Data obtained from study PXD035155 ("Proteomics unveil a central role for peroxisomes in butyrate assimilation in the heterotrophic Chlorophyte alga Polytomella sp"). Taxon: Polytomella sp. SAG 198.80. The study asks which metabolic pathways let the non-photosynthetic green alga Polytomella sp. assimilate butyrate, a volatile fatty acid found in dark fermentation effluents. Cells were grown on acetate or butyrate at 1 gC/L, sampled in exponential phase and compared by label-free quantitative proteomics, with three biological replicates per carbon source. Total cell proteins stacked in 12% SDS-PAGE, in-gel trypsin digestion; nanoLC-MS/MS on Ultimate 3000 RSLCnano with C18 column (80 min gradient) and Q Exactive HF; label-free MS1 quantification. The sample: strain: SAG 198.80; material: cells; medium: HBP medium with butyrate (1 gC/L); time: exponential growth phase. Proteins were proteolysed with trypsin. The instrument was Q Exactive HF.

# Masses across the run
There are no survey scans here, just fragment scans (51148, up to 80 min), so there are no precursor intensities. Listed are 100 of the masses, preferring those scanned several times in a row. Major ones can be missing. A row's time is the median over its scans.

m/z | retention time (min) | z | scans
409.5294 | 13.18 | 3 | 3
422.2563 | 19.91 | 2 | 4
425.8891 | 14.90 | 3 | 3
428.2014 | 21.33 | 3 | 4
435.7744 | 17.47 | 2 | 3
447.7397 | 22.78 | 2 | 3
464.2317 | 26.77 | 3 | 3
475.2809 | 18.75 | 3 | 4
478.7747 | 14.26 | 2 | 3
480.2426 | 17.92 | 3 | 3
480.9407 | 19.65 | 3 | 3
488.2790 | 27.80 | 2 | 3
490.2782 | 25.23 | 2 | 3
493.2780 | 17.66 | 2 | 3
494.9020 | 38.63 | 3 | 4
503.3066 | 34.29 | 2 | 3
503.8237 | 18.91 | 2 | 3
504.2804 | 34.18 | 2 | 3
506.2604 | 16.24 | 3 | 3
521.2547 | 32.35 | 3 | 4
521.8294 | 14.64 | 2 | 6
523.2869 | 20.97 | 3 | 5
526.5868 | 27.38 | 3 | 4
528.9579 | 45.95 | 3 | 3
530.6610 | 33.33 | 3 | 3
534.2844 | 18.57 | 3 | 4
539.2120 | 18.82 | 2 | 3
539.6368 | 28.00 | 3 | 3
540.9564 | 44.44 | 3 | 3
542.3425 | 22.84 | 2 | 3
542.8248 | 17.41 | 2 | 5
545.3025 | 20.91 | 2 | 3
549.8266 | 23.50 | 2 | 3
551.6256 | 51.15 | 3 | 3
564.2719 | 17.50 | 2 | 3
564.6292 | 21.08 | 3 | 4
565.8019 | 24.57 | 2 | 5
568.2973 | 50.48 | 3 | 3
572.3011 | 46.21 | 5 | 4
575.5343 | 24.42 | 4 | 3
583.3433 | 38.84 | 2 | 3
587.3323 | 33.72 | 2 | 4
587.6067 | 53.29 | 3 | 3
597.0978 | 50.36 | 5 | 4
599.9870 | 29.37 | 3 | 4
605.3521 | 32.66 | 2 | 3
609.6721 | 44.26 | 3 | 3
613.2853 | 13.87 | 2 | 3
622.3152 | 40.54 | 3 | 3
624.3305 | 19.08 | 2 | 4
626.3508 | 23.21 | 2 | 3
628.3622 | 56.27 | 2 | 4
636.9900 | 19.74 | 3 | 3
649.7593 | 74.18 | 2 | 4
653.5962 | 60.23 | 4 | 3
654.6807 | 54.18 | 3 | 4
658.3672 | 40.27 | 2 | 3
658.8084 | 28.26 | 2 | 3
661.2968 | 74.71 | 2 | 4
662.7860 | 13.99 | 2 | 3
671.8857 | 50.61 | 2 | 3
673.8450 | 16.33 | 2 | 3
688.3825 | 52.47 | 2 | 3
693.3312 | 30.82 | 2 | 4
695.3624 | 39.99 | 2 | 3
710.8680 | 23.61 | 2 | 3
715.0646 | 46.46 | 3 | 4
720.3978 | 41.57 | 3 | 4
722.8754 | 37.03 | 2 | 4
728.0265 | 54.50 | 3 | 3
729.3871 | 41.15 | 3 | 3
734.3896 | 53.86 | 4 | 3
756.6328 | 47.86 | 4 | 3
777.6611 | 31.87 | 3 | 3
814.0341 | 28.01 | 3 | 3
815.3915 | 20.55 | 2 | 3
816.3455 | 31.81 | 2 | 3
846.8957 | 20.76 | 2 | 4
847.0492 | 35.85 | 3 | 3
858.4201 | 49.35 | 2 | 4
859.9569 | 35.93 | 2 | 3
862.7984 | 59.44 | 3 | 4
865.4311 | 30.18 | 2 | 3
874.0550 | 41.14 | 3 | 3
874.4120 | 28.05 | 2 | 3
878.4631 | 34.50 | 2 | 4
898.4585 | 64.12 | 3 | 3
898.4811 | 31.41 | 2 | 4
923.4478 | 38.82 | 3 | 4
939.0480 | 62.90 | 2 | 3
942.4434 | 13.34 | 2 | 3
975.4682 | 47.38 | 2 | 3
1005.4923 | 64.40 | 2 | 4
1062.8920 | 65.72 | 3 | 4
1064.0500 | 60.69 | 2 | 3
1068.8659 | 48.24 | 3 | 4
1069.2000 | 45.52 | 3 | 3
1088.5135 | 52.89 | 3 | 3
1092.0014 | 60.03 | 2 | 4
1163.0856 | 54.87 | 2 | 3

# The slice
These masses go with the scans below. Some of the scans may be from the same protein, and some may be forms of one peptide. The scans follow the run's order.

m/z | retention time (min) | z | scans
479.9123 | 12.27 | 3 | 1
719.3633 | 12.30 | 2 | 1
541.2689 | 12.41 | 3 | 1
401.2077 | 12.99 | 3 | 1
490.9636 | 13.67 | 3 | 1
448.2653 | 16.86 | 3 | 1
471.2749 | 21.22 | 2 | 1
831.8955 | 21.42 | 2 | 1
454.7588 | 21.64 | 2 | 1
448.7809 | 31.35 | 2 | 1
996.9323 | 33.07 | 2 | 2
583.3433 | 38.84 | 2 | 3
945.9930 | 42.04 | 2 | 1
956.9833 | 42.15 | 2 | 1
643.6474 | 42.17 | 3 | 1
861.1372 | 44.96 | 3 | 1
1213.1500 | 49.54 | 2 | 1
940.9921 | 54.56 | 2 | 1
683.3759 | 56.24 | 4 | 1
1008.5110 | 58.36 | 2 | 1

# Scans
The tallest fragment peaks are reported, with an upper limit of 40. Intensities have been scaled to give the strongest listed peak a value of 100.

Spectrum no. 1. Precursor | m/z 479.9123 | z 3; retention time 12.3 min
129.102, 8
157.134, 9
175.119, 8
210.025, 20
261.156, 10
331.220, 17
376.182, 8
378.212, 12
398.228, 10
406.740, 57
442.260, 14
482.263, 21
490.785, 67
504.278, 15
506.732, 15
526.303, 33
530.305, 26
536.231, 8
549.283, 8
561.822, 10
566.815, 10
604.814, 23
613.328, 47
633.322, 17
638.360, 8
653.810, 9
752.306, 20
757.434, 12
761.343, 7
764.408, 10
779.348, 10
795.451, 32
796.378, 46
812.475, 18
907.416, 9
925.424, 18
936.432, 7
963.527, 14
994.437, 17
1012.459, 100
Ion assignments:
261.156 → y2 +NK
376.182 → y3 +D
504.278 → y4 +K
633.322 → y5 +E
796.378 → y6 +Y
925.424 → y7 +E
1012.459 → y8 +S
506.732 → y8^2+
129.102 → y1-H2O
779.348 → y6-NH3
907.416 → y7-H2O
994.437 → y8-H2O
653.810 → y11-H2O^2+
536.231 → YEKD internal
Leading candidate: LQAISEYEKDNK (99%)

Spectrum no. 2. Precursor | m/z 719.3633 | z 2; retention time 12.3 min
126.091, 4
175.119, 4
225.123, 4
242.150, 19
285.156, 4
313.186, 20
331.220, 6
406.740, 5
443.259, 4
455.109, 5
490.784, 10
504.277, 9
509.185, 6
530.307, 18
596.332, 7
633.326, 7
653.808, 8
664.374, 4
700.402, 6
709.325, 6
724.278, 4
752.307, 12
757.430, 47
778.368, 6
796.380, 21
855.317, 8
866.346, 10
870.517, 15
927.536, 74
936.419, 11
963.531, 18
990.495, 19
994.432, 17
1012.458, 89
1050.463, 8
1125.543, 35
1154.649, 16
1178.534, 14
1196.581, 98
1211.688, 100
Same neutral mass as scan 1, in a different charge state and at about the same time. The peaks in common include that scan's y4, y5, y6 and y8.
Ion assignments:
504.277 → y4
633.326 → y5 +E
796.380 → y6 +Y
1012.458 → y8 +SE
1125.543 → y9 +I
1196.581 → y10 +A
242.150 → b2 +LQ
313.186 → b3 +A
778.368 → y6-H2O
225.123 → b2-NH3
509.185 → SEYE internal
Leading candidate: LQAISEYEKDNK (99%)

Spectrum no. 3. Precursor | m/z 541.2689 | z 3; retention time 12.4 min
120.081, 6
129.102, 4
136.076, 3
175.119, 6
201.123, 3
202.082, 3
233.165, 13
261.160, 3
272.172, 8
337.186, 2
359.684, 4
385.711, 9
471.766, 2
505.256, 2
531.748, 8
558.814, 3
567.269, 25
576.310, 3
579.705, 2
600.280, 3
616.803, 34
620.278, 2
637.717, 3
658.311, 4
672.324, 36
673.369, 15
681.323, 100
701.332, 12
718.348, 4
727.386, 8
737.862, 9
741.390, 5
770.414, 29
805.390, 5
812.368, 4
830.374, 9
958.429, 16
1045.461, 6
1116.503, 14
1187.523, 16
Ion assignments:
175.119 → y1 +R
718.348 → y6
359.684 → y6^2+
531.748 → y9^2+ +SQE
567.269 → y10^2+ +A
616.803 → y11^2+ +V
681.323 → y12^2+ +E
737.862 → y13^2+ +I
261.160 → b2 +FI
600.280 → y5-NH3
701.332 → y6-NH3
830.374 → y7-NH3
958.429 → y8-NH3
1045.461 → y9-NH3
1116.503 → y10-NH3
672.324 → y12-H2O^2+
658.311 → b12-NH3^2+
233.165 → a2
120.081 → immonium F
Leading candidate: FIEVASQETGRNDR (99%)

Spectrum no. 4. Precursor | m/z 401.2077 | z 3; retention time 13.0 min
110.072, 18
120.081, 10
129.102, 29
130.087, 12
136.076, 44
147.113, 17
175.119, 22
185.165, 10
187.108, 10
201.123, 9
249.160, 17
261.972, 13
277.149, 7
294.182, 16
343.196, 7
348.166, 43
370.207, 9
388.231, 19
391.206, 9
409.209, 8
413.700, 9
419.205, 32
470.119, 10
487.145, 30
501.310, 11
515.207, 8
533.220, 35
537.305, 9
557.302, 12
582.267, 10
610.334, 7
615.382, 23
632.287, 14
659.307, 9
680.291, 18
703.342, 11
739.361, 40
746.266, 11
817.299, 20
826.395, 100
Ion assignments:
147.113 → y1 +K
294.182 → y2 +F
409.209 → y3 +D
537.305 → y4 +K
739.361 → y6 +SD
826.395 → y7 +S
413.700 → y7^2+
129.102 → y1-H2O
130.087 → y1-NH3
249.160 → a2
120.081 → immonium F
136.076 → immonium Y
Leading candidate: YLVSSDKDFK (99%)

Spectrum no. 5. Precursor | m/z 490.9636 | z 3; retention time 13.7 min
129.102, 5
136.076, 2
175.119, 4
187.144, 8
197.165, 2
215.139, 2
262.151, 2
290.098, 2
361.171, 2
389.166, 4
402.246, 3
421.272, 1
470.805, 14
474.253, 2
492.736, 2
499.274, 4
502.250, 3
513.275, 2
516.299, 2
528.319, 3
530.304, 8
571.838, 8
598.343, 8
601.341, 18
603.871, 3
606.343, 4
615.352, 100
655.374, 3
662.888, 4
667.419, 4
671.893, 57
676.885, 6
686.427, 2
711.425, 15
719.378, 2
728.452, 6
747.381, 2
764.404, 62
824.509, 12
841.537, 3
Ion assignments:
175.119 → y1 +R
516.299 → y4 +ANR
728.452 → y6 +IV
841.537 → y7 +I
421.272 → y7^2+
470.805 → y8^2+ +V
528.319 → y9^2+ +D
571.838 → y10^2+ +S
615.352 → y11^2+ +S
671.893 → y12^2+ +I
499.274 → y4-NH3
598.343 → y5-NH3
711.425 → y6-NH3
824.509 → y7-NH3
606.343 → y11-H2O^2+
662.888 → y12-H2O^2+
290.098 → SSD internal
389.166 → SSDV internal
Leading candidate: KISSDVIIVANRR (99%)

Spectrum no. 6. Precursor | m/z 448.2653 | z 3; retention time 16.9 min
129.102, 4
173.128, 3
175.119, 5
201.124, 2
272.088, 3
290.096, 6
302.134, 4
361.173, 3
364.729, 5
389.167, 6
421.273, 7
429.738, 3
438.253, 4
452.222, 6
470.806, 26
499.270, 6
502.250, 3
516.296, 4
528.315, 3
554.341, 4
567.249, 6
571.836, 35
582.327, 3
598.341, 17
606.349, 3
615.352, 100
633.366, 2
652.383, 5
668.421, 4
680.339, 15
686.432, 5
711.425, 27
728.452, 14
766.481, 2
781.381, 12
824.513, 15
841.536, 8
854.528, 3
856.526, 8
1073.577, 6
Relative to scan 5, the neutral mass is about 128.09 Da lighter. Recurring here: that scan's y4, y6, y7, y7^2+, y8^2+, y9^2+, y10^2+ and y11^2+.
Ion assignments:
175.119 → y1 +R
516.296 → y4 +ANR
728.452 → y6 +IV
364.729 → y6^2+
841.536 → y7 +I
421.273 → y7^2+
470.806 → y8^2+ +V
528.315 → y9^2+ +D
571.836 → y10^2+ +S
615.352 → y11^2+ +S
201.124 → b2 +IS
502.250 → b5 +SDV
499.270 → y4-NH3
598.341 → y5-NH3
711.425 → y6-NH3
824.513 → y7-NH3
606.349 → y11-H2O^2+
173.128 → a2
272.088 → SSD-H2O internal
290.096 → SSD internal
302.134 → SDV internal
389.167 → SSDV internal
Leading candidate: ISSDVIIVANRR (99%)

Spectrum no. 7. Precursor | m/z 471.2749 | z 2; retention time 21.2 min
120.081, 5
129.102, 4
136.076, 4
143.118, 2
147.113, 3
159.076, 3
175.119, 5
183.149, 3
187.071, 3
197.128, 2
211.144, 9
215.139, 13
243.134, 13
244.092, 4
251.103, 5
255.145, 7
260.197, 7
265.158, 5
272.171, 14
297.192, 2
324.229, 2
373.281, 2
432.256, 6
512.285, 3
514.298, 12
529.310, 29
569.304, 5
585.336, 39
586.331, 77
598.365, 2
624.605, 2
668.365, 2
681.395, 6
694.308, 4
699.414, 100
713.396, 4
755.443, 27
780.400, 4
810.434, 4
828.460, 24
Ion assignments:
175.119 → y1 +R
432.256 → y4 +GLS
529.310 → y5 +P
265.158 → y5^2+
586.331 → y6 +G
699.414 → y7 +I
828.460 → y8 +E
243.134 → b2 +LE
512.285 → y5-NH3
569.304 → y6-NH3
215.139 → a2
Leading candidate: LEIGPGLSR (99%)

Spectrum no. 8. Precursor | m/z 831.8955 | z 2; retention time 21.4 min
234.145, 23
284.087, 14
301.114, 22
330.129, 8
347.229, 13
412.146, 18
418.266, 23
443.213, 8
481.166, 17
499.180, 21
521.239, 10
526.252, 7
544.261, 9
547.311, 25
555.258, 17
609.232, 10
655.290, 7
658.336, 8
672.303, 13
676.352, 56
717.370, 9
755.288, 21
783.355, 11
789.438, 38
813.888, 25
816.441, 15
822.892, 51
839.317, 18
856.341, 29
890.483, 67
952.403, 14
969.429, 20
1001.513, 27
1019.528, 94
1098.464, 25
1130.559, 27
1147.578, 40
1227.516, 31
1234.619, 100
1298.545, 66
Ion assignments:
234.145 → y2 +SK
347.229 → y3 +I
418.266 → y4 +A
547.311 → y5 +E
676.352 → y6 +E
789.438 → y7 +I
890.483 → y8 +T
1019.528 → y9 +E
1147.578 → y10 +Q
1234.619 → y11 +S
301.114 → b3 +QGD
658.336 → y6-H2O
1001.513 → y9-H2O
1130.559 → y10-NH3
284.087 → b3-NH3
412.146 → b4-NH3
499.180 → b5-NH3
856.341 → b8-H2O
969.429 → b9-H2O
1098.464 → b10-H2O
1227.516 → b11-H2O
1298.545 → b12-H2O
822.892 → precursor-H2O^2+
330.129 → EEA internal
443.213 → IEEA internal
Leading candidate: QGDQSQETIEEAISK (99%)

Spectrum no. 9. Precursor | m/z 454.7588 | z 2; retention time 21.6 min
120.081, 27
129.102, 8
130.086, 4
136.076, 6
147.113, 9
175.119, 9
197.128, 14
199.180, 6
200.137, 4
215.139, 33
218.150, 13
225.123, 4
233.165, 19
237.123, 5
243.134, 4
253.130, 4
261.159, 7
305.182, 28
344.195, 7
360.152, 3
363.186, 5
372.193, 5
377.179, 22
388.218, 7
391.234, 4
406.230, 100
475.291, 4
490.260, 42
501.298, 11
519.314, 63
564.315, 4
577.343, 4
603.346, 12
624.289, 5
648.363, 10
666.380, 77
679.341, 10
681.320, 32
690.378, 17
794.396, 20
Ion assignments:
147.113 → y1 +K
218.150 → y2 +A
305.182 → y3 +S
406.230 → y4 +T
519.314 → y5 +I
666.380 → y6 +F
243.134 → b2 +EL
129.102 → y1-H2O
130.086 → y1-NH3
200.137 → y2-H2O
388.218 → y4-H2O
501.298 → y5-H2O
225.123 → b2-H2O
372.193 → b3-H2O
215.139 → a2
233.165 → LF-CO internal
261.159 → LF internal
475.291 → LFIT internal
120.081 → immonium F
Leading candidate: ELFITSAK (99%)

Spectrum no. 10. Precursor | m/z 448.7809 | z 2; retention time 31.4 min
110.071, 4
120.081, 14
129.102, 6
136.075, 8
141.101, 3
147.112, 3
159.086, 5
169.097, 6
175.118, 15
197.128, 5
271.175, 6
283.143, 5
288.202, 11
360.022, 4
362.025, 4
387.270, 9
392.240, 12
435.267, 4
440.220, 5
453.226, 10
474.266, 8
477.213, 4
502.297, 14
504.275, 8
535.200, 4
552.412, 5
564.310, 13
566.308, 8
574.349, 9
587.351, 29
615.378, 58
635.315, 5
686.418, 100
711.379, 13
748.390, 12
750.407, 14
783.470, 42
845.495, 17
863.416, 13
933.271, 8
Ion assignments:
175.118 → y1 +R
288.202 → y2 +I
387.270 → y3 +V
502.297 → y4 +D
615.378 → y5 +L
686.418 → y6 +A
783.470 → y7 +P
392.240 → y7^2+
271.175 → y2-NH3
141.101 → PA-CO internal
169.097 → PA internal
Leading candidate: LPALDVIR (99%)

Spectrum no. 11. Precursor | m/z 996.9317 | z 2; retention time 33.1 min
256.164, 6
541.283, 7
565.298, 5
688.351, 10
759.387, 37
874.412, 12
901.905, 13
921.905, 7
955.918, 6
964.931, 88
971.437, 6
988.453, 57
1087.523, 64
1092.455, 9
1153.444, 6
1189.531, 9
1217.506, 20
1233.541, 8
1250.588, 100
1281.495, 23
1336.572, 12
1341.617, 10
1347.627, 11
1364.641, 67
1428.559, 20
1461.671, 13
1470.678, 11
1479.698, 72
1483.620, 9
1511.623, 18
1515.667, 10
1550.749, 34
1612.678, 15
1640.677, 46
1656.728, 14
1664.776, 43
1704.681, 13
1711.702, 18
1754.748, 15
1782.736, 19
Ion assignments:
565.298 → y5
1341.617 → y11
1470.678 → y12 +E
1656.728 → y14 +GE
1153.444 → b9
1281.495 → b10 +Q
1428.559 → b11 +F
1704.681 → b13 +FE
1217.506 → b10-CH4SO
1640.677 → b13-CH4SO
1711.702 → b14-CH4SO
964.931 → precursor-CH4SO^2+
Leading candidate: (+42.01)-M(+15.99)FGEESEREQFFEAAK (90%)

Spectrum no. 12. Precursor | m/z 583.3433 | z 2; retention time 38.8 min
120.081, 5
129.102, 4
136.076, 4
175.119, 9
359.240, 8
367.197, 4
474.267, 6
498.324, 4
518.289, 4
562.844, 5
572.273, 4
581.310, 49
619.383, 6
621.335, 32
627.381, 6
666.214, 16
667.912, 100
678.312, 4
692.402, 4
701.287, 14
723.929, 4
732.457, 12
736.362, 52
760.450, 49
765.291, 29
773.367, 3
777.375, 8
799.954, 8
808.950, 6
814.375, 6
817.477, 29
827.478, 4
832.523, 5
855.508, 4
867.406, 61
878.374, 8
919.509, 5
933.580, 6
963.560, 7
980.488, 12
Ion assignments: no assignments
Leading candidate: unknown

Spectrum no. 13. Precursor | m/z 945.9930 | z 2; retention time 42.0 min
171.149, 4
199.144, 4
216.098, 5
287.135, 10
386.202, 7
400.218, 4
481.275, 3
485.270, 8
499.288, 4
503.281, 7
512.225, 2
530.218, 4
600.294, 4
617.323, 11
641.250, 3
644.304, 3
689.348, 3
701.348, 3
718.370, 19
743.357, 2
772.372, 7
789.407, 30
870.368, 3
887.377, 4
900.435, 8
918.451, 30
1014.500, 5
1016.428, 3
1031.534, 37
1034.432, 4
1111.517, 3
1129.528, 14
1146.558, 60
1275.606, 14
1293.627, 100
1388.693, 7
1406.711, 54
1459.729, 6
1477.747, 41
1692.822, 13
Ion assignments:
503.281 → y4
617.323 → y5 +N
718.370 → y6 +T
789.407 → y7 +A
918.451 → y8 +E
1031.534 → y9 +L
1146.558 → y10 +D
1293.627 → y11 +F
1406.711 → y12 +L
1477.747 → y13 +A
199.144 → b2 +VV
485.270 → b5 +SQA
1388.693 → b13
600.294 → y5-NH3
701.348 → y6-NH3
900.435 → y8-H2O
1014.500 → y9-NH3
1129.528 → y10-NH3
1275.606 → y11-H2O
1459.729 → y13-H2O
171.149 → a2
216.098 → SQ internal
287.135 → SQA internal
386.202 → VSQA internal
400.218 → SQAL internal
Leading candidate: VVSQALFDLEATNNELK (99%)

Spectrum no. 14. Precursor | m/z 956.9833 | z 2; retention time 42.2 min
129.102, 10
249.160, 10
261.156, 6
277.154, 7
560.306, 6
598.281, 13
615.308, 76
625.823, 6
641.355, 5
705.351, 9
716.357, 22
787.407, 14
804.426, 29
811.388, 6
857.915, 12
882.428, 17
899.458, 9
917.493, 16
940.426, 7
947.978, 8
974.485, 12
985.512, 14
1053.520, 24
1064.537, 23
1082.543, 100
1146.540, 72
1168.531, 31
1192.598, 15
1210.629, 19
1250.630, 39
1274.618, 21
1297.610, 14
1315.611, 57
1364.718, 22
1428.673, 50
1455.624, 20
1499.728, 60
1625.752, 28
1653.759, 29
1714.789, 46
Against scan 13, the neutral mass is about 21.98 Da heavier. Moved by the same mass: that scan's y7 to 811.388, y8 to 940.426, y9 to 1053.520, y10 to 1168.531, y11 to 1315.611.
Ion assignments:
811.388 → y7
940.426 → y8 +E
1053.520 → y9 +L
1168.531 → y10 +D
1315.611 → y11 +F
1428.673 → y12 +L
1499.728 → y13 +A
857.915 → y15^2+ +SQ
1653.759 → b15
129.102 → y1-H2O
1297.610 → y11-H2O
947.978 → precursor-H2O^2+
Leading candidate: VVSQALFDLEATNNELK with a sodium ion in place of a proton (+21.982 Da) (unlocalised) (90%)

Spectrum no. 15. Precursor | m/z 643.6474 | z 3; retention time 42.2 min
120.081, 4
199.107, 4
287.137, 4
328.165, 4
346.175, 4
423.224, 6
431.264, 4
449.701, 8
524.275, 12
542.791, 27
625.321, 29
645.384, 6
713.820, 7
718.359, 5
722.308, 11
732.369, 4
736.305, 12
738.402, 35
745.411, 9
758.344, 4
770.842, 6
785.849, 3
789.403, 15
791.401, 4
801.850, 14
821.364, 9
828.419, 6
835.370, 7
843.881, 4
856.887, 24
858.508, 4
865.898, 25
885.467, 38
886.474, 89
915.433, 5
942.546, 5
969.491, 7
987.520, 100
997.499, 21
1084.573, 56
Ion assignments:
718.359 → y6
789.403 → y7 +A
758.344 → y13^2+
865.898 → y15^2+ +SQ
915.433 → y16^2+ +V
745.411 → b7
713.820 → y12-H2O^2+
856.887 → y15-H2O^2+
120.081 → immonium F
Leading candidate: VVSQALFDLEATNNELK + a calcium ion in place of two protons (+37.947 Da) (site open) (40%)

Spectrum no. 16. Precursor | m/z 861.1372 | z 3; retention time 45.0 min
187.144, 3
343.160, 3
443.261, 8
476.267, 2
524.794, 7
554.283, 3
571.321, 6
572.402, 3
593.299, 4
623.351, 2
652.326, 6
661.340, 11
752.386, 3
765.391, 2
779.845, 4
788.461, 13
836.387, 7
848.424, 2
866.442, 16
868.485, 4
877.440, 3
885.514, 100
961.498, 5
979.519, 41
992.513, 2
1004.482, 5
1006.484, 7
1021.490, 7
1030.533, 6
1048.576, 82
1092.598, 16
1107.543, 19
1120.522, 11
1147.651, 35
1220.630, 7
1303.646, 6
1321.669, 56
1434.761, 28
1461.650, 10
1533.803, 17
Ion assignments:
788.461 → y7
885.514 → y8 +P
443.261 → y8^2+
1048.576 → y9 +Y
524.794 → y9^2+
1147.651 → y10 +V
623.351 → b6
752.386 → b7 +E
866.442 → b8 +N
979.519 → b9 +I
1092.598 → b10 +L
1321.669 → b12 +ND
661.340 → b12^2+
1434.761 → b13 +L
1533.803 → b14 +V
868.485 → y8-NH3
848.424 → b8-H2O
961.498 → b9-H2O
1303.646 → b12-H2O
652.326 → b12-H2O^2+
187.144 → a2
343.160 → LND internal
Leading candidate: TLTAVHENILNDLVYPSEIVGKR (90%)

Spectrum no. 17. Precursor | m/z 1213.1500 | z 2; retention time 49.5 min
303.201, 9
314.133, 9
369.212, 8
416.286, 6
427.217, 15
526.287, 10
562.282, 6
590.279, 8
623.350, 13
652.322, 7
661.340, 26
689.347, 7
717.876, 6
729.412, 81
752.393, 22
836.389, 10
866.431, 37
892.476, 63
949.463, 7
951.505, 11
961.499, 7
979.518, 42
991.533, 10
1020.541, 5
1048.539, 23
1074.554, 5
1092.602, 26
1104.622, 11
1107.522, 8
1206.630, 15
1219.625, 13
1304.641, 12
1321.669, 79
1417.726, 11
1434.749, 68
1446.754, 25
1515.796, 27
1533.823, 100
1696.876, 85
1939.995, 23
Compared with scan 16, the neutral mass is about 156.10 Da lighter. Shared peaks include that scan's b7, b8, b9, b10, b12, b12^2+, b13 and b14. Shifted by that mass: scan 16's y8 to 729.412 (y7 here), y9 to 892.476 (y8 here), y10 to 991.533 (y9 here).
Ion assignments:
303.201 → y3 +VGK
416.286 → y4 +I
729.412 → y7 +PSE
892.476 → y8 +Y
991.533 → y9 +V
1104.622 → y10 +L
1939.995 → y17
623.350 → b6
752.393 → b7 +E
866.431 → b8 +N
979.518 → b9 +I
1092.602 → b10 +L
1206.630 → b11 +N
1321.669 → b12 +D
661.340 → b12^2+
1434.749 → b13 +L
717.876 → b13^2+
1533.823 → b14 +V
1696.876 → b15 +Y
369.212 → b4-H2O
961.499 → b9-H2O
1304.641 → b12-NH3
1417.726 → b13-NH3
1515.796 → b14-H2O
314.133 → PSE internal
427.217 → PSEI internal
526.287 → PSEIV internal
Leading candidate: TLTAVHENILNDLVYPSEIVGK (99%)

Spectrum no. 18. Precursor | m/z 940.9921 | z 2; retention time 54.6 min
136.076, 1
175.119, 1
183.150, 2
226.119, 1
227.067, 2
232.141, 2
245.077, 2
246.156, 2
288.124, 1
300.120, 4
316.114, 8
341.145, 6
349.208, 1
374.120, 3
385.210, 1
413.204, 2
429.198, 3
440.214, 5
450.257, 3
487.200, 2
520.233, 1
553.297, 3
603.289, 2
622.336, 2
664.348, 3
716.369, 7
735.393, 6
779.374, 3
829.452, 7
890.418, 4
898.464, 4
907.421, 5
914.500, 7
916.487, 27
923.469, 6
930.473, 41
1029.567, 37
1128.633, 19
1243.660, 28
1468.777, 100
Ion assignments:
175.119 → y1 +R
246.156 → y2 +A
603.289 → y5 +QND
716.369 → y6 +I
829.452 → y7 +I
916.487 → y8 +S
1029.567 → y9 +I
1128.633 → y10 +V
1243.660 → y11 +D
622.336 → y11^2+
1468.777 → y13 +PQ
300.120 → b3 +SDP
413.204 → b4 +L
385.210 → a4
226.119 → PQ internal
341.145 → PQD internal
440.214 → PQDV internal
553.297 → PQDVI internal
Leading candidate: SDPLPQDVISIIQNDAR (99%)

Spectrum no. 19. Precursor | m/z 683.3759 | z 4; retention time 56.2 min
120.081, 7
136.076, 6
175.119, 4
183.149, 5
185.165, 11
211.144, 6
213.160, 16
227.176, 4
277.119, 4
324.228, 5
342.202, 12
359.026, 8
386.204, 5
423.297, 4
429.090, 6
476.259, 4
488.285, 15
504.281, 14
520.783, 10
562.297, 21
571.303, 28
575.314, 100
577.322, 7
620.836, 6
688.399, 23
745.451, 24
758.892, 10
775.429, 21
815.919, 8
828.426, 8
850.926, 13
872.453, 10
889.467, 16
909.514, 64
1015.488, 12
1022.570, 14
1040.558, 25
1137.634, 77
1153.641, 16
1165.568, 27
Ion assignments:
175.119 → y1 +R
504.281 → y4 +SLE
575.314 → y5 +A
688.399 → y6 +I
775.429 → y7 +S
889.467 → y8 +N
213.160 → b2 +VL
423.297 → b4 +IP
872.453 → y8-NH3
185.165 → a2
324.228 → LIP internal
386.204 → NSIA internal
120.081 → immonium F
Leading candidate: VLIPIIVLHDHDTVFENSIASLER (90%)

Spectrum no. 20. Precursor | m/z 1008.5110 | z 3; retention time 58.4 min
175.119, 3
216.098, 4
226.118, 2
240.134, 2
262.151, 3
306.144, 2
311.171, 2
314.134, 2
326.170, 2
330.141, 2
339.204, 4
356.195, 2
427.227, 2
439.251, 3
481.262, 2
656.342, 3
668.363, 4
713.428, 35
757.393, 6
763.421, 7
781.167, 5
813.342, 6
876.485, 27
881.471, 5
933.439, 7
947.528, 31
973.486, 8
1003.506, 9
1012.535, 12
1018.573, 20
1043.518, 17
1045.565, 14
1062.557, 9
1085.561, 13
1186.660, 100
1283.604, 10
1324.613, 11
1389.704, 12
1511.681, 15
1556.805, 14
Ion assignments:
175.119 → y1 +R
262.151 → y2 +S
713.428 → y6
876.485 → y7 +Y
947.528 → y8 +A
1018.573 → y9 +A
1186.660 → y11 +PA
314.134 → b3-H2O
668.363 → b7-H2O
881.471 → b10-H2O
226.118 → PQ internal
240.134 → PAA internal
306.144 → AAY internal
311.171 → PAAA internal
339.204 → PQL internal
Leading candidate: TETVLAAAAAAATSEEFSDPAAAYPQLISR via the M+1 peak (60%)

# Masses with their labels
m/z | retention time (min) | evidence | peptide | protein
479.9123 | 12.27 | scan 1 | LQAISEYEKDNK | Mitochondrial import receptor subunit TOM20 (A0A7S0VMK6)
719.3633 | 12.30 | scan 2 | LQAISEYEKDNK | Mitochondrial import receptor subunit TOM20 (A0A7S0VMK6)
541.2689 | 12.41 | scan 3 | FIEVASQETGRNDR | Uncharacterized protein (A0A7S0UQL8)
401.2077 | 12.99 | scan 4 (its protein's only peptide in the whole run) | YLVSSDKDFK | tRNA (guanine-N(7)-)-methyltransferase non-catalytic subunit (A0A7S0V9T9) (rests on one peptide)
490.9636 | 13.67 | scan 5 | KISSDVIIVANRR | 40S ribosomal protein S7 (A0A7S0YU64)
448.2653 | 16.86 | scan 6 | ISSDVIIVANRR | 40S ribosomal protein S7 (A0A7S0YU64)
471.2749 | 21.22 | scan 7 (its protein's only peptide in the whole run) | LEIGPGLSR | Uncharacterized protein (A0A7S0V1N6) (rests on one peptide)
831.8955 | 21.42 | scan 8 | QGDQSQETIEEAISK | Mitochondrial import receptor subunit TOM20 (A0A7S0VMK6)
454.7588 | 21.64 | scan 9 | ELFITSAK | 40S ribosomal protein S7 (A0A7S0YU64)
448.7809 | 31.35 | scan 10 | LPALDVIR | DNA-directed RNA polymerase subunit (A0A7S0YI02)
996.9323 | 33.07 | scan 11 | (+42.01)-M(+15.99)FGEESEREQFFEAAK | Mitochondrial import receptor subunit TOM20 (A0A7S0VMK6)
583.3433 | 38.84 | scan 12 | unknown | -
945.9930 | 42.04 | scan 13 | VVSQALFDLEATNNELK | 40S ribosomal protein S7 (A0A7S0YU64)
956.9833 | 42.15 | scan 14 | VVSQALFDLEATNNELK plus a sodium ion in place of a proton (+21.982 Da), site not determined | 40S ribosomal protein S7 (A0A7S0YU64)
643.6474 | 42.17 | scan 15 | VVSQALFDLEATNNELK, carrying a calcium ion in place of two protons (+37.947 Da) at an undetermined site (only a guess) | 40S ribosomal protein S7 (A0A7S0YU64), if the peptide is right
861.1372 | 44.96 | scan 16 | TLTAVHENILNDLVYPSEIVGKR | 40S ribosomal protein S7 (A0A7S0YU64)
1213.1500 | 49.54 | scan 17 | TLTAVHENILNDLVYPSEIVGK | 40S ribosomal protein S7 (A0A7S0YU64)
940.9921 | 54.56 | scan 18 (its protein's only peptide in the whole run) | SDPLPQDVISIIQNDAR | GED domain-containing protein (A0A7S0UVU4) (rests on one peptide)
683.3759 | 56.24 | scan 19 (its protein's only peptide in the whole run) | VLIPIIVLHDHDTVFENSIASLER | Uncharacterized protein (A0A7S0VCV6) (rests on one peptide)
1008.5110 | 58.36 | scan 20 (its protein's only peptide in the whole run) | TETVLAAAAAAATSEEFSDPAAAYPQLISR via the M+1 peak (uncertain) | Uncharacterized protein (A0A7S0VCV6), if the peptide is right (rests on one peptide)

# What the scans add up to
- Scans 1, 2, 8 and 11: 3 peptides of Mitochondrial import receptor subunit TOM20 (PPAR00522_LOCUS22464, A0A7S0VMK6, Polytomella parva). These scans cover residues 1-28 and 48-62 of its 191 residues.
- Scans 5, 6, 9, 13, 14, 16 and 17: 6 peptides of 40S ribosomal protein S7 (PPAR00522_LOCUS22298, A0A7S0YU64, Polytomella parva). These scans cover residues 21-37, 42-49, 86-98 and 116-138 of its 190 residues. Scan 15 may belong here too.